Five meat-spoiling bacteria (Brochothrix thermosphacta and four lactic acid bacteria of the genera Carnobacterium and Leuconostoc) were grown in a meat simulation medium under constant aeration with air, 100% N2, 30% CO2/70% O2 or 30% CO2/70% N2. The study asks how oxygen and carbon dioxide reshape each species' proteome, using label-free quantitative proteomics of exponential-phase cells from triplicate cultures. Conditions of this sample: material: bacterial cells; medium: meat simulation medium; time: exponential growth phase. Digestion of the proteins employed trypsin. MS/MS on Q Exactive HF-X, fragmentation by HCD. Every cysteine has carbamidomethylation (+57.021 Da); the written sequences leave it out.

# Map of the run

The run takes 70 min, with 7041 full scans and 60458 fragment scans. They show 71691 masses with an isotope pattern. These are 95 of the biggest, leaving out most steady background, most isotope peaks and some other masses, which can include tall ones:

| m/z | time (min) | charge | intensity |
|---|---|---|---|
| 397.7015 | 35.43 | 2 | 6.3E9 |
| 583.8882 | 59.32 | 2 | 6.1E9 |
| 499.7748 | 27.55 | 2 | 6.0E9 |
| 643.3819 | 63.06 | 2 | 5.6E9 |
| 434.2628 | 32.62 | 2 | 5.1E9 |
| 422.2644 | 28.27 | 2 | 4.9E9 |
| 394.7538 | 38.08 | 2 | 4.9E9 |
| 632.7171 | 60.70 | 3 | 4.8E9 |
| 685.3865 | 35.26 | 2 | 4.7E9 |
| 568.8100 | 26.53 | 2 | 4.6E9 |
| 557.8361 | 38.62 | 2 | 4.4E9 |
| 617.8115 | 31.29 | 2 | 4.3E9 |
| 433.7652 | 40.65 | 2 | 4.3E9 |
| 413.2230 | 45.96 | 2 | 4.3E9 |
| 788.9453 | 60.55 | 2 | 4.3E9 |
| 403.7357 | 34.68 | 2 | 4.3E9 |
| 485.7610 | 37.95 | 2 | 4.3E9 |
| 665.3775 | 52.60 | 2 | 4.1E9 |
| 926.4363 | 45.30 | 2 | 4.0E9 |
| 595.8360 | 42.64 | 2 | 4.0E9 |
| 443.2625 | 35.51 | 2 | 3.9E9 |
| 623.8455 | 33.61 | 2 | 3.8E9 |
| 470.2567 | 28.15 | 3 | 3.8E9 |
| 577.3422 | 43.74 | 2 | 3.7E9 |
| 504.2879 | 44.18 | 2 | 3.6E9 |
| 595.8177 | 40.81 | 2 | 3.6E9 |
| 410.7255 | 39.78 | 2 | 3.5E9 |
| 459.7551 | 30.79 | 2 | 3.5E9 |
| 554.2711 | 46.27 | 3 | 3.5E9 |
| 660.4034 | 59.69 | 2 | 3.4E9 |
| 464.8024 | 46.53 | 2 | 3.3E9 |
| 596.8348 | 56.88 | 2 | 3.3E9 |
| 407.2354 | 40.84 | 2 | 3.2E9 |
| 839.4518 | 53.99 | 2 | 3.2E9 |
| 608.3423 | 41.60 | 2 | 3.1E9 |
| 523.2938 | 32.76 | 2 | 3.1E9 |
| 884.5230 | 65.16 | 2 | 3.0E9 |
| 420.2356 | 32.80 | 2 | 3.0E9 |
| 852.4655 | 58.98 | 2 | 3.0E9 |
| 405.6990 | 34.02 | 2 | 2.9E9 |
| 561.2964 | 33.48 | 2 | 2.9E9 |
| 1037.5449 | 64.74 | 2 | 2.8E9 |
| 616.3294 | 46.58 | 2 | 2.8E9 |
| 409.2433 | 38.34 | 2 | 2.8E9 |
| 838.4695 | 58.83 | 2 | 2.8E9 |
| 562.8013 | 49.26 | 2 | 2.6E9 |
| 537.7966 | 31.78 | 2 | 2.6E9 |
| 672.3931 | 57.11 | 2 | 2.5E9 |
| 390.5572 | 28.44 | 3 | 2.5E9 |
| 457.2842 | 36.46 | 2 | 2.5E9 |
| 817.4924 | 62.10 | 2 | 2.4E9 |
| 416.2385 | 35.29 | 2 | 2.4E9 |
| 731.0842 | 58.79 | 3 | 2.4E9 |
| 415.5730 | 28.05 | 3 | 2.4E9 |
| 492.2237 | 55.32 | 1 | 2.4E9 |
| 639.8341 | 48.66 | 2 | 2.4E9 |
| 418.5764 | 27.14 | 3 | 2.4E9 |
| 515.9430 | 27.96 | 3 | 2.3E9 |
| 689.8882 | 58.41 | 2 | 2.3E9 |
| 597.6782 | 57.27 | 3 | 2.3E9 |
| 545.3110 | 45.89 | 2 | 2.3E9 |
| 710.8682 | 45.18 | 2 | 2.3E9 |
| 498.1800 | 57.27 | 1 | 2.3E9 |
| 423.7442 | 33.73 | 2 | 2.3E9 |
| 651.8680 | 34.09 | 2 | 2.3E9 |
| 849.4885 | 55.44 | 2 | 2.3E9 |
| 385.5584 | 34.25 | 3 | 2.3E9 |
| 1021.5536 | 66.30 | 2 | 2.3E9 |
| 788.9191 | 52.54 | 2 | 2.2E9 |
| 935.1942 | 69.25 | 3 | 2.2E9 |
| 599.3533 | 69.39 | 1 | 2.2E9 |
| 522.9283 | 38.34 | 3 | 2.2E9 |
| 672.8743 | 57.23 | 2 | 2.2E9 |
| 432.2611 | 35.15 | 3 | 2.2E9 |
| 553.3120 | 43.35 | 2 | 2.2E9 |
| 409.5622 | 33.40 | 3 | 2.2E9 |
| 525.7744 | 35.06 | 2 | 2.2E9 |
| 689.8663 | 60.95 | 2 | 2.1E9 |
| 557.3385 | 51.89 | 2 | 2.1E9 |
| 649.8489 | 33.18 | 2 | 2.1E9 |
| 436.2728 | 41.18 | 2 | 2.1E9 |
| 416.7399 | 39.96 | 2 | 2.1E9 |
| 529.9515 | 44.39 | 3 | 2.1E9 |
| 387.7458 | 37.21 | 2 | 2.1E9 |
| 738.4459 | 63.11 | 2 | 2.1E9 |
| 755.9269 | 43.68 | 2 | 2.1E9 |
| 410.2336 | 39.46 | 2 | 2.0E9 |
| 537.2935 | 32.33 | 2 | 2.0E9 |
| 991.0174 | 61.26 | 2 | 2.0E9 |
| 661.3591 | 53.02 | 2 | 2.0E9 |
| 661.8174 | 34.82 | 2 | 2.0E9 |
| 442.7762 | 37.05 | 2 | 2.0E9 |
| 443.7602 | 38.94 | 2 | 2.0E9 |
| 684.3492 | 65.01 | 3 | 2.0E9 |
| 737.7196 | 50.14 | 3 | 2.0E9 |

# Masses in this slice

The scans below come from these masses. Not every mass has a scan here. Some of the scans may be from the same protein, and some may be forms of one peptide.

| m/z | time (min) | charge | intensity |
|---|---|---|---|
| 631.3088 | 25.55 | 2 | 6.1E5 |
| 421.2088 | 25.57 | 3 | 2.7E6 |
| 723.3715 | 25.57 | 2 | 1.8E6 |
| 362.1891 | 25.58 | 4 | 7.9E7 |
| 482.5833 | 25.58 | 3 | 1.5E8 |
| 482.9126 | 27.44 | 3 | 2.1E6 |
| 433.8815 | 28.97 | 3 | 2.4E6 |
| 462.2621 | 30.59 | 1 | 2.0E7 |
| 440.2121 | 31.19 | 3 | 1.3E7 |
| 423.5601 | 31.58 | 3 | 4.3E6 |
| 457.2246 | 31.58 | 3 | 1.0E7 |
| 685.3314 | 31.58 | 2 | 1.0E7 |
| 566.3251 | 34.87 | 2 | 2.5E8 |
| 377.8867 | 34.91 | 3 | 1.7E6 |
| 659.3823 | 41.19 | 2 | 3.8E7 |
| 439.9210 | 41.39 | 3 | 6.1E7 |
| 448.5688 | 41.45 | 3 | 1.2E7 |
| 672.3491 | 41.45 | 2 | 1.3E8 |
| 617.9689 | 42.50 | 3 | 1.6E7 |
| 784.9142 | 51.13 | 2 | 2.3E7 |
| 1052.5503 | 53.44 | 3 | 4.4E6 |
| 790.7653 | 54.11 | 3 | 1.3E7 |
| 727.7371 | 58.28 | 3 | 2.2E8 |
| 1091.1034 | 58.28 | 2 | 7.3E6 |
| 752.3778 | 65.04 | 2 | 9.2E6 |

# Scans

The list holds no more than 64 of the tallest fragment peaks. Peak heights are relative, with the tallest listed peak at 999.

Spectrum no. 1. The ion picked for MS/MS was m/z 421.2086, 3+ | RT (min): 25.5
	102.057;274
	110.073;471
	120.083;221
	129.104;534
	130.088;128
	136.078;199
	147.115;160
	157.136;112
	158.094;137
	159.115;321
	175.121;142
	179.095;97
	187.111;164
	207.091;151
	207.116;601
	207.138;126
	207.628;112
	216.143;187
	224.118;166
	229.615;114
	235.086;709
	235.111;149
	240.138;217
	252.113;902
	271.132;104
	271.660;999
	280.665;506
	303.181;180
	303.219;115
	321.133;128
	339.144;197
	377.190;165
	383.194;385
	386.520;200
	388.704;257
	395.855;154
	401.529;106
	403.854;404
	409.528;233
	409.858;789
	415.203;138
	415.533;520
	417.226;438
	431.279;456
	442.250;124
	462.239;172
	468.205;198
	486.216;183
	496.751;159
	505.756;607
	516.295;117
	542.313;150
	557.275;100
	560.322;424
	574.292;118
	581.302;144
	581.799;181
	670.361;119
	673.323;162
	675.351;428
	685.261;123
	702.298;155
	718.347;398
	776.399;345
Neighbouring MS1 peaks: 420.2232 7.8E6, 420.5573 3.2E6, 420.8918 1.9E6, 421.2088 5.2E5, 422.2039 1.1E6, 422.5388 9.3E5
Plausible peptides:
1. NHSFTDEQRK [99%]
Fragment assignments:
ion	m/z
imm E	102.057
imm H	110.073
imm F	120.083
y1-H2O	129.104
y1-NH3	130.088
y1	147.115
internal-SF-CO	207.116
y3-NH3++	207.628
y3++	216.143
a2	224.118
b2-NH3	235.086
internal-SF	235.111
b2	252.113
y4-H2O++	271.660
y4++	280.665
y2	303.219
b3-H2O	321.133
b3	339.144
y9+++	383.194
y6++	388.704
precursor-H2O+++	415.203
precursor-NH3+++	415.533
y3	431.279
y7++	462.239
b4-H2O	468.205
b4	486.216
y8-H2O++	496.751
y8++	505.756
y4-H2O	542.313
y4	560.322
y9++	574.292
y5	675.351
b6-NH3	685.261
b6	702.298
y6	776.399

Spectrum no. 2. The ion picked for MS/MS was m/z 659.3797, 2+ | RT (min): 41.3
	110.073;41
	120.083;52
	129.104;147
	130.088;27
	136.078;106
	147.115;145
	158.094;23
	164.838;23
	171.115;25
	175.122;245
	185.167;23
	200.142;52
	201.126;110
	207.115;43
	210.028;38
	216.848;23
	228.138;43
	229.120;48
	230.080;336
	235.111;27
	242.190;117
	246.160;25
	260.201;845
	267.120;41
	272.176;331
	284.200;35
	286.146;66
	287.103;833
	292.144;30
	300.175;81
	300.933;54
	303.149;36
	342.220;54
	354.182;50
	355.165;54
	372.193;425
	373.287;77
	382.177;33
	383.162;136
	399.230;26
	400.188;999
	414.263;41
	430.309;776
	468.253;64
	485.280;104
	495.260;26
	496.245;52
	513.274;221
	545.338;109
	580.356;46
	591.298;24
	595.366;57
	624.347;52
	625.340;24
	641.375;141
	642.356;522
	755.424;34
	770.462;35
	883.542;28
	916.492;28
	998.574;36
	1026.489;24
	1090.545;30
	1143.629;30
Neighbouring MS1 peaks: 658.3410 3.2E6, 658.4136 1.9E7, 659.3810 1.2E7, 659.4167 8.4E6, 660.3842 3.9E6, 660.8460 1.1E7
Plausible peptides:
1. YRDIGGISPLAR [90%]
Fragment assignments:
ion	m/z
imm Y	136.078
y1-NH3	158.094
y1	175.122
y2	246.160
b2-NH3	303.149
y3-NH3	342.220
y8	770.462
y9	883.542
y10	998.574
b11	1143.629

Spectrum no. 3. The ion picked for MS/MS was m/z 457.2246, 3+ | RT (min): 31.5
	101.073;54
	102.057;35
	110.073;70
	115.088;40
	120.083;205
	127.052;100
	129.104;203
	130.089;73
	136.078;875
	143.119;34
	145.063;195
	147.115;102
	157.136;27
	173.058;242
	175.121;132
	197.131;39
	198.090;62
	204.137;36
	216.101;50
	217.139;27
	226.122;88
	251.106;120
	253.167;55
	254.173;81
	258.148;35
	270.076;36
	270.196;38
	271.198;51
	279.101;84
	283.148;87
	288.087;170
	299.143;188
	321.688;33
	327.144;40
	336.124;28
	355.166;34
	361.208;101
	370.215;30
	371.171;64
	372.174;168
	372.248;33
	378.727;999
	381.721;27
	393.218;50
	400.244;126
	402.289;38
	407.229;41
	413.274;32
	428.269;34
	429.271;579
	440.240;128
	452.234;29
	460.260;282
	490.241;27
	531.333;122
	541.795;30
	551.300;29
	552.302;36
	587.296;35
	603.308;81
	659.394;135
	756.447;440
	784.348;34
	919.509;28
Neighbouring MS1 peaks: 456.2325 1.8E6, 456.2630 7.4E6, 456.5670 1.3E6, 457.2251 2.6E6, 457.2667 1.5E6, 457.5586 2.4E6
Plausible peptides:
1. DGDYYPQEVKR [99%]
Fragment assignments:
ion	m/z
imm Q	101.073
imm E	102.057
imm Y	136.078
a2	145.063
b2	173.058
y1	175.121
internal-PQ	226.122
internal-DY-CO	251.106
b3-H2O	270.076
internal-DY	279.101
b3	288.087
y5-NH3++	321.688
internal-GDY	336.124
internal-PQE	355.166
y6-NH3++	370.215
y6++	378.727
y3	402.289
y7++	460.260
y4	531.333
y8++	541.795
y5	659.394
y6	756.447
y7	919.509

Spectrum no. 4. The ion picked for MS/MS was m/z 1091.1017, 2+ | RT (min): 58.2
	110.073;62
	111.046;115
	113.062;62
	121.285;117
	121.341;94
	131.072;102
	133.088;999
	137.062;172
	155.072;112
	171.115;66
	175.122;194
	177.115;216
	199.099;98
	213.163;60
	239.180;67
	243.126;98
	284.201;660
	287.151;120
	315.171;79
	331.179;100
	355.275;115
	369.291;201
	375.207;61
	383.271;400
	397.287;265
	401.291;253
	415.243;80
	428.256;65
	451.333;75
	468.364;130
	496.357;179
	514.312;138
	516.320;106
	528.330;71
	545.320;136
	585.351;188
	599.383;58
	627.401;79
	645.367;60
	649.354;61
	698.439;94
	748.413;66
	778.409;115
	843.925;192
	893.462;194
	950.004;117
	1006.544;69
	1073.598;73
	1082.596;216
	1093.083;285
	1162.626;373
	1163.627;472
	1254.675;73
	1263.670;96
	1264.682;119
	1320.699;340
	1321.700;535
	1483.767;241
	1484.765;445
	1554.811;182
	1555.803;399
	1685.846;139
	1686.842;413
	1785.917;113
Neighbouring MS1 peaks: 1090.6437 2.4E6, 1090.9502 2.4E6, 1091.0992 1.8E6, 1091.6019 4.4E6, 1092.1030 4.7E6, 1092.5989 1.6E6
Plausible peptides:
1. IGLLVMAYGTPYKEEDILR [99%]
Fragment assignments:
ion	m/z
b2	171.115
y1	175.122
b3	284.201
a4	369.291
internal-GLLV	383.271
b4	397.287
y3	401.291
internal-LVMA	415.243
a5	468.364
b5	496.357
y4	516.320
b6	627.401
y5	645.367
b7	698.439
precursor-NH3++	1082.596
y9	1162.626
y9 13C	1163.627
y10	1263.670
y10 13C	1264.682
y11	1320.699
y11 13C	1321.700
y12	1483.767
y13	1554.811
y14	1685.846

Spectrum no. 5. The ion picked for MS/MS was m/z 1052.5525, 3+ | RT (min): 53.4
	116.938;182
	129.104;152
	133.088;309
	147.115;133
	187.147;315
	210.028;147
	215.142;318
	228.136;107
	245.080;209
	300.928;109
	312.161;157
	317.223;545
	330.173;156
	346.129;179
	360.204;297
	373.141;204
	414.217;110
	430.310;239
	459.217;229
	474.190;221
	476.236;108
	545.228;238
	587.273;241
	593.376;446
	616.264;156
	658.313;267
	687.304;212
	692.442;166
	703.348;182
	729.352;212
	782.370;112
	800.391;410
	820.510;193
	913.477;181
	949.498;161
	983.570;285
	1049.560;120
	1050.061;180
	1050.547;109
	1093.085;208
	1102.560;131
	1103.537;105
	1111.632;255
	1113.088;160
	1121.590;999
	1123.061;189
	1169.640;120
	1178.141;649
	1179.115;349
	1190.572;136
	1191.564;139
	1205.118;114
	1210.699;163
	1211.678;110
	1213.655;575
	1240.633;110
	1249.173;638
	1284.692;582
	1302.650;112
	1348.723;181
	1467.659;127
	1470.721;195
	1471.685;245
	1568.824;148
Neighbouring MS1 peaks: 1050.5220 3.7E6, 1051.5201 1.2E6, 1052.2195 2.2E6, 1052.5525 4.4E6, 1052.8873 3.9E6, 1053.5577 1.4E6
Plausible peptides:
1. ITDEQAAALGSSLNSKNEDVQYQVYIGLK with an M+1 precursor [99%]
Fragment assignments:
ion	m/z
y1-H2O	129.104
y1	147.115
a2	187.147
b2	215.142
internal-LN	228.136
internal-DE	245.080
b3-H2O	312.161
y3	317.223
b3	330.173
internal-TDE	346.129
internal-DEQ	373.141
y4	430.310
b4	459.217
internal-TDEQ	474.190
b5	587.273
y5	593.376
b6	658.313
y6	692.442
b7	729.352
b8-H2O	782.370
b8	800.391
y7	820.510
b9	913.477
y16++	949.498
y8	983.570
y18++	1049.560
y18++ 13C	1050.061
y19++	1093.085
y9	1111.632
y20-NH3++	1113.088
y20++	1121.590
y21++	1178.141
y10	1210.699
y22++	1213.655
b13-NH3	1240.633
y23++	1249.173
y24++	1284.692
y25++	1348.723
y13	1568.824

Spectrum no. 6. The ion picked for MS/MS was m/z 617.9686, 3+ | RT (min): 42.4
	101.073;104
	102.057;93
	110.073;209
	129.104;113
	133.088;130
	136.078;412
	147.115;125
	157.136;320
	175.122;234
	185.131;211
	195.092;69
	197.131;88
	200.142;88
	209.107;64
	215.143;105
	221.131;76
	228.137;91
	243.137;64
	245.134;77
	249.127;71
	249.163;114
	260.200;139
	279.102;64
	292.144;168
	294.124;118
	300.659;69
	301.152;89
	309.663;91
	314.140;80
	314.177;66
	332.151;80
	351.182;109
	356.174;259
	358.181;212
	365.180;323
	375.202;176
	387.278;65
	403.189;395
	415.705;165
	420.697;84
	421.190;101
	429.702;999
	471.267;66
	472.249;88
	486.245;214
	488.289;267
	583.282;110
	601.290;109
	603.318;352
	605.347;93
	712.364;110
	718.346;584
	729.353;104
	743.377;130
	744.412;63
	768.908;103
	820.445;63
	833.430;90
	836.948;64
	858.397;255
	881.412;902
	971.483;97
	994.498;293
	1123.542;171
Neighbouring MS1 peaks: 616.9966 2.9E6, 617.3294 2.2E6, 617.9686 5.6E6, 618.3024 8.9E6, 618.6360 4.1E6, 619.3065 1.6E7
Plausible peptides:
1. HGHAPTQELYDDLAER [99%]
Fragment assignments:
ion	m/z
imm Q	101.073
imm E	102.057
imm H	110.073
imm Y	136.078
internal-LA-CO	157.136
y1	175.122
internal-LA	185.131
b2	195.092
internal-HA	209.107
internal-EL-CO	215.143
internal-EL	243.137
internal-YD	279.102
b6-H2O++	292.144
b6++	301.152
b3-H2O	314.140
internal-LAE	314.177
b3	332.151
b7-H2O++	356.174
y3-NH3	358.181
b7++	365.180
y3	375.202
b4	403.189
b8-H2O++	420.697
b8-NH3++	421.190
b8++	429.702
y4-NH3	471.267
internal-TQEL	472.249
b9++	486.245
y4	488.289
b6-H2O	583.282
b6	601.290
y5	603.318
y6	718.346
b7	729.353
b8	858.397
y7	881.412
b9	971.483
y8	994.498
y9	1123.542

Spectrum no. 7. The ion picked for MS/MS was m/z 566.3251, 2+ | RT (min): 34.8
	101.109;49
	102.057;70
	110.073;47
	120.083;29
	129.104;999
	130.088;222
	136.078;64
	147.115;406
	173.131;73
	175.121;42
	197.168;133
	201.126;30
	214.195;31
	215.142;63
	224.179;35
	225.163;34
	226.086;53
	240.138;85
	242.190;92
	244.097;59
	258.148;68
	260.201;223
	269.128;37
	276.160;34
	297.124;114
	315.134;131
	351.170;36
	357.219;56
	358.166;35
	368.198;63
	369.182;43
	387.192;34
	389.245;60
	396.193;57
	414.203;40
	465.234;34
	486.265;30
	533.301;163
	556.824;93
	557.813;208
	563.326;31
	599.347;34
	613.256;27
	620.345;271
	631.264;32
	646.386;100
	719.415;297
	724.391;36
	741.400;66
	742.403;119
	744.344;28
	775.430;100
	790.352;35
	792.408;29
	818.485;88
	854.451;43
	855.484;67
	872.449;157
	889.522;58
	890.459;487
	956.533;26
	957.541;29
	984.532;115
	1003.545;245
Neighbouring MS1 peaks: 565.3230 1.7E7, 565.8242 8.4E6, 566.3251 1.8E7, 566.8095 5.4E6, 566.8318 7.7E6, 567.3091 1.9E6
Plausible peptides:
1. KIDEIGSEIK [99%]
Fragment assignments:
ion	m/z
a1	101.109
imm E	102.057
y1-H2O	129.104
y1-NH3	130.088
y1	147.115
a2	214.195
b2-H2O	224.179
b2-NH3	225.163
b2	242.190
y5-H2O++	258.148
y2	260.201
b3	357.219
internal-IDE	358.166
internal-EIGS	387.192
y3	389.245
b4	486.265
y5	533.301
precursor-NH3++	557.813
b5	599.347
y6	646.386
y7	775.430
b8	872.449
y8	890.459
y9	1003.545
Probable co-eluting peptide: ENAVVGTSSLR (2+), giving y1 175.121, b2 244.097, b3 315.134, b4 414.203, y5 563.326, y6 620.345, y7 719.415, y8 818.485, y9 889.522

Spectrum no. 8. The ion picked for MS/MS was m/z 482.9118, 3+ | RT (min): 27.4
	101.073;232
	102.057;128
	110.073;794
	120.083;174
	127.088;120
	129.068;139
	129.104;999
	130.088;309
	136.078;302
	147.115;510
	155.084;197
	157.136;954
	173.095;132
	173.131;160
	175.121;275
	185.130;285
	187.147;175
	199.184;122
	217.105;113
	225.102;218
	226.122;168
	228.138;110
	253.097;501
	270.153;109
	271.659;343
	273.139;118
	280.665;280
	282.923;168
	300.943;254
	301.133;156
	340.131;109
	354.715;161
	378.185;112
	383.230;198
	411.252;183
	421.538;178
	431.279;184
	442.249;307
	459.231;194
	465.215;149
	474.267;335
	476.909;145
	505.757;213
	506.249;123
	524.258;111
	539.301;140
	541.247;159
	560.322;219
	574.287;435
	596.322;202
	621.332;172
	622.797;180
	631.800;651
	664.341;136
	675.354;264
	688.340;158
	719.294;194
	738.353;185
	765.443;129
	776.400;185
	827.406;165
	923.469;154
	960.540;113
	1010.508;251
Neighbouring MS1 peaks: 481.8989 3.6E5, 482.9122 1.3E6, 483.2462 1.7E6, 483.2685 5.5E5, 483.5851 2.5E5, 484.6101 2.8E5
Relative to scan 1, the neutral mass is about 185.11 Da heavier. Recurring here: that scan's y1, y3, y4, y4++, y5, y6, y8++ and y9++. Shifted by that mass: that scan's b3 to 524.258 (b5 here).
Plausible peptides:
1. ALN(deam)HSFTDEQRK [99%]
Fragment assignments:
ion	m/z
imm Q	101.073
imm E	102.057
imm H	110.073
imm F	120.083
y1-H2O	129.104
y1-NH3	130.088
y1	147.115
a2	157.136
b2	185.130
internal-HS	225.102
internal-N(deam)H	253.097
y4-H2O++	271.659
y4++	280.665
internal-N(deam)HS	340.131
y10+++	421.538
y3	431.279
y11+++	459.231
precursor-H2O+++	476.909
y8++	505.757
b5-H2O	506.249
b5	524.258
y4	560.322
y9++	574.287
y10-H2O++	622.797
y10++	631.800
y5	675.354
y11++	688.340
y6	776.400
y7	923.469
y8	1010.508

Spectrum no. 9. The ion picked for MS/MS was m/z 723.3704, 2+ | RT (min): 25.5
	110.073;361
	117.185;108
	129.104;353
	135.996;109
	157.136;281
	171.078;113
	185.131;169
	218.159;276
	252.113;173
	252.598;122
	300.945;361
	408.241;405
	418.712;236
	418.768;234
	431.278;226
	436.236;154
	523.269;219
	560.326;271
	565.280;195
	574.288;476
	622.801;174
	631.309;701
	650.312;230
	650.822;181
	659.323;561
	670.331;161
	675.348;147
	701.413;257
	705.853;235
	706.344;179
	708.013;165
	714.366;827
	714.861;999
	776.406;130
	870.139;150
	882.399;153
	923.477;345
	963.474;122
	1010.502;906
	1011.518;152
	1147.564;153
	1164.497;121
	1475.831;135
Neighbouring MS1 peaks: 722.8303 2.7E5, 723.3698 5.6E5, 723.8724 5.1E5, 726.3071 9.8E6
Against scan 8, the neutral mass is about 0.99 Da lighter. Shared peaks include that scan's b2, y3, y4, y5, y6, y7, y8 and y9++. Moved by the same mass, divided by the ion's charge: that scan's b5 to 523.269, y10++ to 631.309.
Plausible peptides:
1. ALNHSFTDEQRK [99%]
Fragment assignments:
ion	m/z
imm H	110.073
y1-H2O	129.104
a2	157.136
b2	185.131
internal-NH	252.113
a4	408.241
y3	431.278
b4	436.236
b5	523.269
y4	560.326
y9-H2O++	565.280
y9++	574.288
y10-NH3++	622.801
y10++	631.309
b11++	650.312
b6	670.331
y5	675.348
precursor-H2O++	714.366
precursor-NH3++	714.861
y6	776.406
y7	923.477
y8	1010.502
y9	1147.564

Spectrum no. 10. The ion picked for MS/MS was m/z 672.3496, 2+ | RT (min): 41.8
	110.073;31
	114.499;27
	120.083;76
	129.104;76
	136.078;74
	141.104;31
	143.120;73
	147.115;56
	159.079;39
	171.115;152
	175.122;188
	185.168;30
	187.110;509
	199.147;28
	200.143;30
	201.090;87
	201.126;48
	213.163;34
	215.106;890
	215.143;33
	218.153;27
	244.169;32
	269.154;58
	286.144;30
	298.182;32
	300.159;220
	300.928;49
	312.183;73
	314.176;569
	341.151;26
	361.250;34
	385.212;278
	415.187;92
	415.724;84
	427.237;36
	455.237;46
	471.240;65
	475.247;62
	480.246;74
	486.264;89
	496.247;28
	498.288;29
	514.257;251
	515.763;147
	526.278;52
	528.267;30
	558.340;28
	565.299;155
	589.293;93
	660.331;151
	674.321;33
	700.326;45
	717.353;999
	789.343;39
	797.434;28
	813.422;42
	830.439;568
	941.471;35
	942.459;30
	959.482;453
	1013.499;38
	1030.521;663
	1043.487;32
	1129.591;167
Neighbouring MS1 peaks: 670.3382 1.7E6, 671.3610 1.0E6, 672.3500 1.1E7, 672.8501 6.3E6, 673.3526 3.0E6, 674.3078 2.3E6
Plausible peptides:
1. DVVAEIGANYHR [99%]
Fragment assignments:
ion	m/z
imm H	110.073
imm Y	136.078
internal-VA-CO	143.120
internal-VA	171.115
y1	175.122
a2	187.110
internal-VV	199.147
internal-AE	201.090
b2	215.106
internal-VAE	300.159
y2	312.183
b3	314.176
b4	385.212
y7++	415.724
y8-H2O++	471.240
y3	475.247
y8++	480.246
a5	486.264
b5-H2O	496.247
b5	514.257
y9++	515.763
y10++	565.299
y4	589.293
y5	660.331
y6-NH3	700.326
y6	717.353
y7	830.439
y8-H2O	941.471
y8-NH3	942.459
y8	959.482
y9-NH3	1013.499
y9	1030.521
y10	1129.591

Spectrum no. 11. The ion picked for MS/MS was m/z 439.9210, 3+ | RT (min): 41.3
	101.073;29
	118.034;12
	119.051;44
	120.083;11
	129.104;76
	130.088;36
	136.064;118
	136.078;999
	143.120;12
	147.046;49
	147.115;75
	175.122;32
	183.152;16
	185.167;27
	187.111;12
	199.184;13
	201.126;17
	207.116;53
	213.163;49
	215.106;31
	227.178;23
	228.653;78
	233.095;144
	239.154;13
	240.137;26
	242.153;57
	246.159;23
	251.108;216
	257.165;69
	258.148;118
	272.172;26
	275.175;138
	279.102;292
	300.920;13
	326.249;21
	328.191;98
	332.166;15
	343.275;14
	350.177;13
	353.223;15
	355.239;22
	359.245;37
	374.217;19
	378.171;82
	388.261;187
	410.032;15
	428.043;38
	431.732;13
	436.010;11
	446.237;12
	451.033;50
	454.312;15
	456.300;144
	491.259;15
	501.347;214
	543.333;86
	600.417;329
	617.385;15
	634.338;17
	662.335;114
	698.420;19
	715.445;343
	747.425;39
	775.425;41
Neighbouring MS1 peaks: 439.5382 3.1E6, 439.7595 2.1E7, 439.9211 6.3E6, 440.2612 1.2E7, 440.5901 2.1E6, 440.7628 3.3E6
Plausible peptides:
1. YRDIGGISPLAR [99%]
Fragment assignments:
ion	m/z
imm Y	136.078
y1	175.122
y4++	228.653
internal-GIS-H2O	240.137
y2	246.159
internal-GIS	258.148
y5++	272.172
y3	359.245
b8++	431.732
y4	456.300
y5	543.333
a6	634.338
b6	662.335
a7	747.425
b7	775.425
Probable co-eluting peptide: YDVLLQK (2+), giving y1 147.115, y2 275.175, b2 279.102, b3 378.171, y3 388.261, b4 491.259, y4 501.347, y5 600.417, y6 715.445

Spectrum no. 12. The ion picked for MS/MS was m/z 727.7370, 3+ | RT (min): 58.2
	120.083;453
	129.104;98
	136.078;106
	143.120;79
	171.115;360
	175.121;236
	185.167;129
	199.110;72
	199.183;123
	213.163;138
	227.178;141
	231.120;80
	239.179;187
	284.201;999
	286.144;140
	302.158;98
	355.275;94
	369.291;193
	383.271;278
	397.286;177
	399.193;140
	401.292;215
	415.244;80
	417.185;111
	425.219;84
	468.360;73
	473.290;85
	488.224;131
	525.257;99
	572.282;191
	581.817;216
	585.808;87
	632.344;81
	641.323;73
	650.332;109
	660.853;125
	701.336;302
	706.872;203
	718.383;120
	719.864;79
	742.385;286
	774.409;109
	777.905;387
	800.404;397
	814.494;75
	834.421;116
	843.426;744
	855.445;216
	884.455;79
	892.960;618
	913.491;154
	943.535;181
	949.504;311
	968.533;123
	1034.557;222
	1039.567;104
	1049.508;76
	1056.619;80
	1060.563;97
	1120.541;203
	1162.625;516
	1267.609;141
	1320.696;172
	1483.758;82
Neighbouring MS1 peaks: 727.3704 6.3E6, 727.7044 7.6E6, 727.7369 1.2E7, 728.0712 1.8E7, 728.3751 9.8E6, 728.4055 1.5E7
The same neutral mass as scan 4, in a different charge state and at about the same time. Shared peaks include scan 4's b2, b3, b4, y1, y3, y9, y11 and y12.
Plausible peptides:
1. IGLLVMAYGTPYKEEDILR [99%]
Fragment assignments:
ion	m/z
imm Y	136.078
a2	143.120
b2	171.115
y1	175.121
internal-LV-CO	185.167
internal-TP	199.110
internal-LL-CO	199.183
internal-LV	213.163
internal-LL	227.178
internal-VM	231.120
b3	284.201
internal-VMA	302.158
a4	369.291
internal-GLLV	383.271
b4	397.286
y3	401.292
internal-LVMA	415.244
y9++	581.817
y10++	632.344
y11++	660.853
y12++	742.385
y6	774.409
y13++	777.905
y14-H2O++	834.421
y14++	843.426
y15-NH3++	884.455
y15++	892.960
y16++	949.504
y18++	1034.557
y9	1162.625
y11	1320.696
y12	1483.758
Probable co-eluting peptide: SELHPEINEAFIVEFYSR (3+), giving y3 425.219, y5 701.336, y6 800.404, y7 913.491, b9 1049.508, y8 1060.563, b10 1120.541, b11 1267.609

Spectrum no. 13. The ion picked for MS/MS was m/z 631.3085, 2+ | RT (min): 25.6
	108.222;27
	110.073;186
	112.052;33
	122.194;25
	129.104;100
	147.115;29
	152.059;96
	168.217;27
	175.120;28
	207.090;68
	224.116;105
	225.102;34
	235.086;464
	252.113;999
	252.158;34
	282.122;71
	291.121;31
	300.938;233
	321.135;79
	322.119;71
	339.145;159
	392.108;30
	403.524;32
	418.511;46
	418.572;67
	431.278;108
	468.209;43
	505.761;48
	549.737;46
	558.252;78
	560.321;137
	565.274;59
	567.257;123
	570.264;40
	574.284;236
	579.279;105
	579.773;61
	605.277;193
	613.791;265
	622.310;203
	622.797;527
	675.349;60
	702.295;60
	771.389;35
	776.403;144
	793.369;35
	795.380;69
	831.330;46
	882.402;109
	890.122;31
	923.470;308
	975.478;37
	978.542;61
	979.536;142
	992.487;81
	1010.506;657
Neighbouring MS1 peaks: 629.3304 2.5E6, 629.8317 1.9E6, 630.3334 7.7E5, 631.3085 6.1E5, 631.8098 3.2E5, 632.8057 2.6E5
The same neutral mass as scan 1, at another charge and at about the same time. The peaks in common include that scan's b6, y1, y3, y4, y5, y6, y8++ and y9++.
Plausible peptides:
1. NHSFTDEQRK [99%]
Fragment assignments:
ion	m/z
imm H	110.073
y1-H2O	129.104
y1	147.115
internal-HS-H2O	207.090
a2	224.116
internal-HS	225.102
b2-NH3	235.086
b2	252.113
b3-H2O	321.135
b3-NH3	322.119
b3	339.145
y3	431.278
b4-H2O	468.209
y8++	505.761
b9-NH3++	549.737
b9++	558.252
y4	560.321
y9-H2O++	565.274
y9++	574.284
precursor-H2O++	622.310
precursor-NH3++	622.797
y5	675.349
b6	702.295
y6	776.403
b7	831.330
y7	923.470
y8-H2O	992.487
y8	1010.506

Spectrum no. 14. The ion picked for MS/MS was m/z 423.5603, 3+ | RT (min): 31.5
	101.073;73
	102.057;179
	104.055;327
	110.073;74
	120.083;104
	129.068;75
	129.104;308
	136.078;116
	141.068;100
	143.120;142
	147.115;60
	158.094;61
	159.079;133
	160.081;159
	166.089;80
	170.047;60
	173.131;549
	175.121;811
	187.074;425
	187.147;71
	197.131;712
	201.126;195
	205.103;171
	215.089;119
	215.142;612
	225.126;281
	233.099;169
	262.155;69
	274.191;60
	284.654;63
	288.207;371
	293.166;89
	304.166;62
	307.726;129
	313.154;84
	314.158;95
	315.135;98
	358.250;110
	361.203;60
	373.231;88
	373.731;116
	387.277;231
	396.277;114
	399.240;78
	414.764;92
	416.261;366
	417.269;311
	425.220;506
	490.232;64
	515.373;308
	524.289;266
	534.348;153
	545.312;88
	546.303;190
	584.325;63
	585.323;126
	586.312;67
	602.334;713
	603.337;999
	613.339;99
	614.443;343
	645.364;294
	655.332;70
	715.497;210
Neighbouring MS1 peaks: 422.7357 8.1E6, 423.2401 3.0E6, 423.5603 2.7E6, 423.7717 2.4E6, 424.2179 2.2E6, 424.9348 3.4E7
Plausible peptides:
1. GIKGEQMVYSR with an M+1 precursor [99%]
Fragment assignments:
ion	m/z
imm Q	101.073
imm E	102.057
imm M	104.055
imm Y	136.078
a2	143.120
y1-NH3	158.094
y1	175.121
y2	262.155
y3	425.220
y4	524.289
b6	613.339
y5	655.332

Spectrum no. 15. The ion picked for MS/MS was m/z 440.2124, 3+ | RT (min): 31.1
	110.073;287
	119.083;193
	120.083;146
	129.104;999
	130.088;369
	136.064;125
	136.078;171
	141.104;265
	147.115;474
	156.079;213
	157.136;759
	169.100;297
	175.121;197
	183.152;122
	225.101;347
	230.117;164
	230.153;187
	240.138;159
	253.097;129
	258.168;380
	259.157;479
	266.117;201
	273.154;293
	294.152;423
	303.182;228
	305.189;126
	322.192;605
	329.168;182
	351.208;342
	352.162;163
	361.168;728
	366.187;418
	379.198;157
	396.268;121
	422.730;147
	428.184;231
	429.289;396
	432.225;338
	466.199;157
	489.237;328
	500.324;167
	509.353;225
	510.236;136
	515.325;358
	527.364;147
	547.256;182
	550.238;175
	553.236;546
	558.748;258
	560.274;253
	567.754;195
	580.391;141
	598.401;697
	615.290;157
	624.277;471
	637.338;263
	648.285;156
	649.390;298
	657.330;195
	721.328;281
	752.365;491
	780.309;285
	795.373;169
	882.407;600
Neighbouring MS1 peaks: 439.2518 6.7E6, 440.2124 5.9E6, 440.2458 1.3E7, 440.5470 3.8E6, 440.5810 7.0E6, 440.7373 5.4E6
Compared with scan 8, the neutral mass is about 128.10 Da lighter. Shifted by that mass: that scan's y3 to 303.182 (y2 here), y4 to 432.225 (y3 here), y5 to 547.256 (y4 here), y7 to 795.373 (y6 here), y8 to 882.407 (y7 here).
Plausible peptides:
1. ALN(deam)HSFTDEQR [98%]
Fragment assignments:
ion	m/z
imm H	110.073
imm F	120.083
a2	157.136
y1	175.121
y2	303.182
y3	432.225
y8++	510.236
y4	547.256
y9-H2O++	558.748
y9++	567.754
y10-H2O++	615.290
y6	795.373
y7	882.407

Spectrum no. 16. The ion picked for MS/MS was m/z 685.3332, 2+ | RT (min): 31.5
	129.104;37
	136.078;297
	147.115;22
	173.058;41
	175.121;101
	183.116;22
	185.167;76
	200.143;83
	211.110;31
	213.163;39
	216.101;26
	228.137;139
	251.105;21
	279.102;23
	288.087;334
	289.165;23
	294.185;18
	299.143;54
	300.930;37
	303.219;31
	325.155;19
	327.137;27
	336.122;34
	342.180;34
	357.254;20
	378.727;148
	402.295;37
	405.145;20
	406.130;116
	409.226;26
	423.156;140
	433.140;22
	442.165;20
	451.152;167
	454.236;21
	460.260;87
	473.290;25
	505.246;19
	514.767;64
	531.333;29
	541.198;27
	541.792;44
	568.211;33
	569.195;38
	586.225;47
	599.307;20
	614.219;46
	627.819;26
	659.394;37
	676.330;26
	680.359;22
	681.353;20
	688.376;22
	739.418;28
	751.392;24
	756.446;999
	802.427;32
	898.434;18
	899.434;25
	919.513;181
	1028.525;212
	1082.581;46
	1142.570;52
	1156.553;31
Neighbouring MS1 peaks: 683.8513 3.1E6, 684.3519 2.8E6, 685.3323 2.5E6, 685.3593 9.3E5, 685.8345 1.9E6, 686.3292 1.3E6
The same neutral mass as scan 3, in a different charge state and at about the same time. The peaks in common include scan 3's y1, y4, y5, y6, y6++, y7, y7++ and y8++.
Plausible peptides:
1. DGDYYPQEVKR [99%]
Fragment assignments:
ion	m/z
imm Y	136.078
b2	173.058
y1	175.121
internal-DY-CO	251.105
internal-DY	279.102
b3	288.087
internal-YY-CO	299.143
y2	303.219
internal-YY	327.137
internal-GDY	336.122
y6++	378.727
a4	423.156
b4-H2O	433.140
internal-DYY	442.165
b4	451.152
internal-PQEV	454.236
y7++	460.260
y4	531.333
y8++	541.792
a5	586.225
y9++	599.307
b5	614.219
y10++	627.819
y5	659.394
precursor-H2O++	676.330
y6-NH3	739.418
y6	756.446
y7	919.513
y8	1082.581

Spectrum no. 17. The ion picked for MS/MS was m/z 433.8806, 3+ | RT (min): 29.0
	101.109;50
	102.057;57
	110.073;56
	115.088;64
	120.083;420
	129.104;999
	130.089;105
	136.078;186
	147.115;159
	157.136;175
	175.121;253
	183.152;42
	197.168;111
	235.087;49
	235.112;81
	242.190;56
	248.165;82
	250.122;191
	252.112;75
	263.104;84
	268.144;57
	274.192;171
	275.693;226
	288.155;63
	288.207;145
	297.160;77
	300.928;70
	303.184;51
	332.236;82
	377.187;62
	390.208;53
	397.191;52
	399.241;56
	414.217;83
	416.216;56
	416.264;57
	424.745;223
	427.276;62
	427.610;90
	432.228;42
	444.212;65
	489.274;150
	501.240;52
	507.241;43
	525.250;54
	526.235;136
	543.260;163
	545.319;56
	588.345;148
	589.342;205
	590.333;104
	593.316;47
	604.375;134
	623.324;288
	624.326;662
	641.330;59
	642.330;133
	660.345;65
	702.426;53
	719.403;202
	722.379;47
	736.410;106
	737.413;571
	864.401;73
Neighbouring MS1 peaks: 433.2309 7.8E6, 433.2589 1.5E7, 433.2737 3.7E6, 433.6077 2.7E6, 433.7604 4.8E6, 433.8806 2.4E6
Plausible peptides: none found

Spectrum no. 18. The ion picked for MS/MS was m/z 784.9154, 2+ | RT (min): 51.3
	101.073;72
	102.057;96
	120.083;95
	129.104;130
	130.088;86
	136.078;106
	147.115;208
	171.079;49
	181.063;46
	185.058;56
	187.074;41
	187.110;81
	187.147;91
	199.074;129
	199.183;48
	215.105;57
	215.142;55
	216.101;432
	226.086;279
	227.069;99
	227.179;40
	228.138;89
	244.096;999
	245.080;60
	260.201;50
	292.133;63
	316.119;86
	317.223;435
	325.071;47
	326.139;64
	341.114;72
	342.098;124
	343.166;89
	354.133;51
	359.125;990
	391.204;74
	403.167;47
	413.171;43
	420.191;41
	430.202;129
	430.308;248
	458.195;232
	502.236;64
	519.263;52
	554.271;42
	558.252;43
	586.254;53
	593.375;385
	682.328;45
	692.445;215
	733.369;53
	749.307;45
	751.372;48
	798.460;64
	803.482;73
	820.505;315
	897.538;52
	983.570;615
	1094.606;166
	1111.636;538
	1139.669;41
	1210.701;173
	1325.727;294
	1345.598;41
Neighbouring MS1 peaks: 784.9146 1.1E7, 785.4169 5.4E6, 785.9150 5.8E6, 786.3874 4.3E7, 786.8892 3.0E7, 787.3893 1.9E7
Plausible peptides:
1. NEDVQYQVYIGLK [99%]
Fragment assignments:
ion	m/z
imm Q	101.073
imm E	102.057
y1-H2O	129.104
y1-NH3	130.088
imm Y	136.078
y1	147.115
internal-DV-CO	187.110
internal-DV	215.105
a2	216.101
b2-H2O	226.086
b2-NH3	227.069
internal-VQ	228.138
b2	244.096
internal-ED	245.080
y2	260.201
internal-QY	292.133
y3	317.223
b3-H2O	341.114
b3-NH3	342.098
internal-DVQ	343.166
b3	359.125
internal-VQY	391.204
internal-QYQ	420.191
a4	430.202
y4	430.308
b4	458.195
internal-VQYQ	519.263
internal-YQVY	554.271
b5	586.254
y5	593.375
y6	692.445
y7-NH3	803.482
y7	820.505
y8	983.570
y9-NH3	1094.606
y9	1111.636
y10	1210.701
y11	1325.727

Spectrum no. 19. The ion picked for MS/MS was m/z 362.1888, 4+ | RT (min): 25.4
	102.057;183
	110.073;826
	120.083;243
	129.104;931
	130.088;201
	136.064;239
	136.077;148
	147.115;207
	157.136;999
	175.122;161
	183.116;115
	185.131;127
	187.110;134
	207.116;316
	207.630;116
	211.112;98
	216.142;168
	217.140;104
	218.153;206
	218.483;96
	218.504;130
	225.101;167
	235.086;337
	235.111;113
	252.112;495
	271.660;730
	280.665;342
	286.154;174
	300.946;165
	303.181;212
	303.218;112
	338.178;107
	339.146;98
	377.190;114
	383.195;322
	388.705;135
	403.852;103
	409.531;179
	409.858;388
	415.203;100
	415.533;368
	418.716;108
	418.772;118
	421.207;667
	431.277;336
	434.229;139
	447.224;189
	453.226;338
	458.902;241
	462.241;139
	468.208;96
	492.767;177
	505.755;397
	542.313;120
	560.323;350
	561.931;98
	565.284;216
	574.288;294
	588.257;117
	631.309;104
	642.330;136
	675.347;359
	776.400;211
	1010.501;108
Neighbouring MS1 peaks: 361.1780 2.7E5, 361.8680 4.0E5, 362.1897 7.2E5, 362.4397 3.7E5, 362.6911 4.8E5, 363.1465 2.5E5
Same neutral mass as scan 9, at another charge and at about the same time. Recurring here: scan 9's b2, y3, y4, y5, y6, y8, y9++ and y10++.
Plausible peptides:
1. ALNHSFTDEQRK [99%]
Fragment assignments:
ion	m/z
imm E	102.057
imm H	110.073
imm F	120.083
y1-H2O	129.104
y1-NH3	130.088
y1	147.115
a2	157.136
b2	185.131
internal-SF-CO	207.116
y3-NH3++	207.630
y3++	216.142
internal-HS	225.101
internal-SF	235.111
internal-NH	252.112
y4-H2O++	271.660
y4++	280.665
y2	303.218
y5++	338.178
internal-NHS	339.146
b7-H2O++	377.190
y9+++	383.195
y6++	388.705
y10+++	421.207
y3	431.277
y7-H2O++	453.226
y11+++	458.902
y7++	462.241
y8++	505.755
y4-H2O	542.313
y4	560.323
y9-H2O++	565.284
y9++	574.288
y10++	631.309
y5	675.347
y6	776.400
y8	1010.501

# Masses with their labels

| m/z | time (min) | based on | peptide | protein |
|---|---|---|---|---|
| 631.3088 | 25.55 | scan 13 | NHSFTDEQRK | hemH |
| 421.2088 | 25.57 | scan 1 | NHSFTDEQRK | hemH |
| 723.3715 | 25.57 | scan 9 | ALNHSFTDEQRK | hemH |
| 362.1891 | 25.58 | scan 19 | ALNHSFTDEQRK | hemH |
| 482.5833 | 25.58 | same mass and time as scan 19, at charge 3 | ALNHSFTDEQRK | hemH |
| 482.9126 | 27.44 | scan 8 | ALN(deam)HSFTDEQRK | hemH |
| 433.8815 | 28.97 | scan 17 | unknown | - |
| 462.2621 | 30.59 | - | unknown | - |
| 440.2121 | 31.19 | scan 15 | ALN(deam)HSFTDEQR | hemH |
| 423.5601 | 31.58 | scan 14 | GIKGEQMVYSR with an M+1 precursor | N-acetyltransferase (A0A291BWH0) |
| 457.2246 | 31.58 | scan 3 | DGDYYPQEVKR | hemH |
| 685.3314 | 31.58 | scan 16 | DGDYYPQEVKR | hemH |
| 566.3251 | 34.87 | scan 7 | KIDEIGSEIK | hemH |
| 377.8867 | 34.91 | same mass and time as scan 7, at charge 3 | KIDEIGSEIK | hemH |
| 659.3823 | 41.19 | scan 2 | YRDIGGISPLAR | hemH |
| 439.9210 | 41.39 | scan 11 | YRDIGGISPLAR | hemH |
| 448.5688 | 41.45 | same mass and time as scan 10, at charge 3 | DVVAEIGANYHR | hemH |
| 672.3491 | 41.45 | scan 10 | DVVAEIGANYHR | hemH |
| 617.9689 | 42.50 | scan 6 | HGHAPTQELYDDLAER | hemH |
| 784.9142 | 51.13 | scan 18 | NEDVQYQVYIGLK | hemH |
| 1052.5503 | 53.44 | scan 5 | ITDEQAAALGSSLNSKNEDVQYQVYIGLK with an M+1 precursor | hemH |
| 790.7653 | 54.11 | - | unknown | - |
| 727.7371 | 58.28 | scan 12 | IGLLVMAYGTPYKEEDILR | hemH |
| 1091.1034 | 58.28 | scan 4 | IGLLVMAYGTPYKEEDILR | hemH |
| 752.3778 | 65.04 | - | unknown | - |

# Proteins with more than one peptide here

- Scans 1, 2, 3, 4, 5, 6, 7, 8, 9, 10, 11, 12, 13, 15, 16, 18 and 19: 11 peptides of Coproporphyrin III ferrochelatase (hemH, A0A2X0R689). These scans cover residues 4-22, 29-85, 130-139, 162-173, 191-201 and 273-284 of its 310 residues.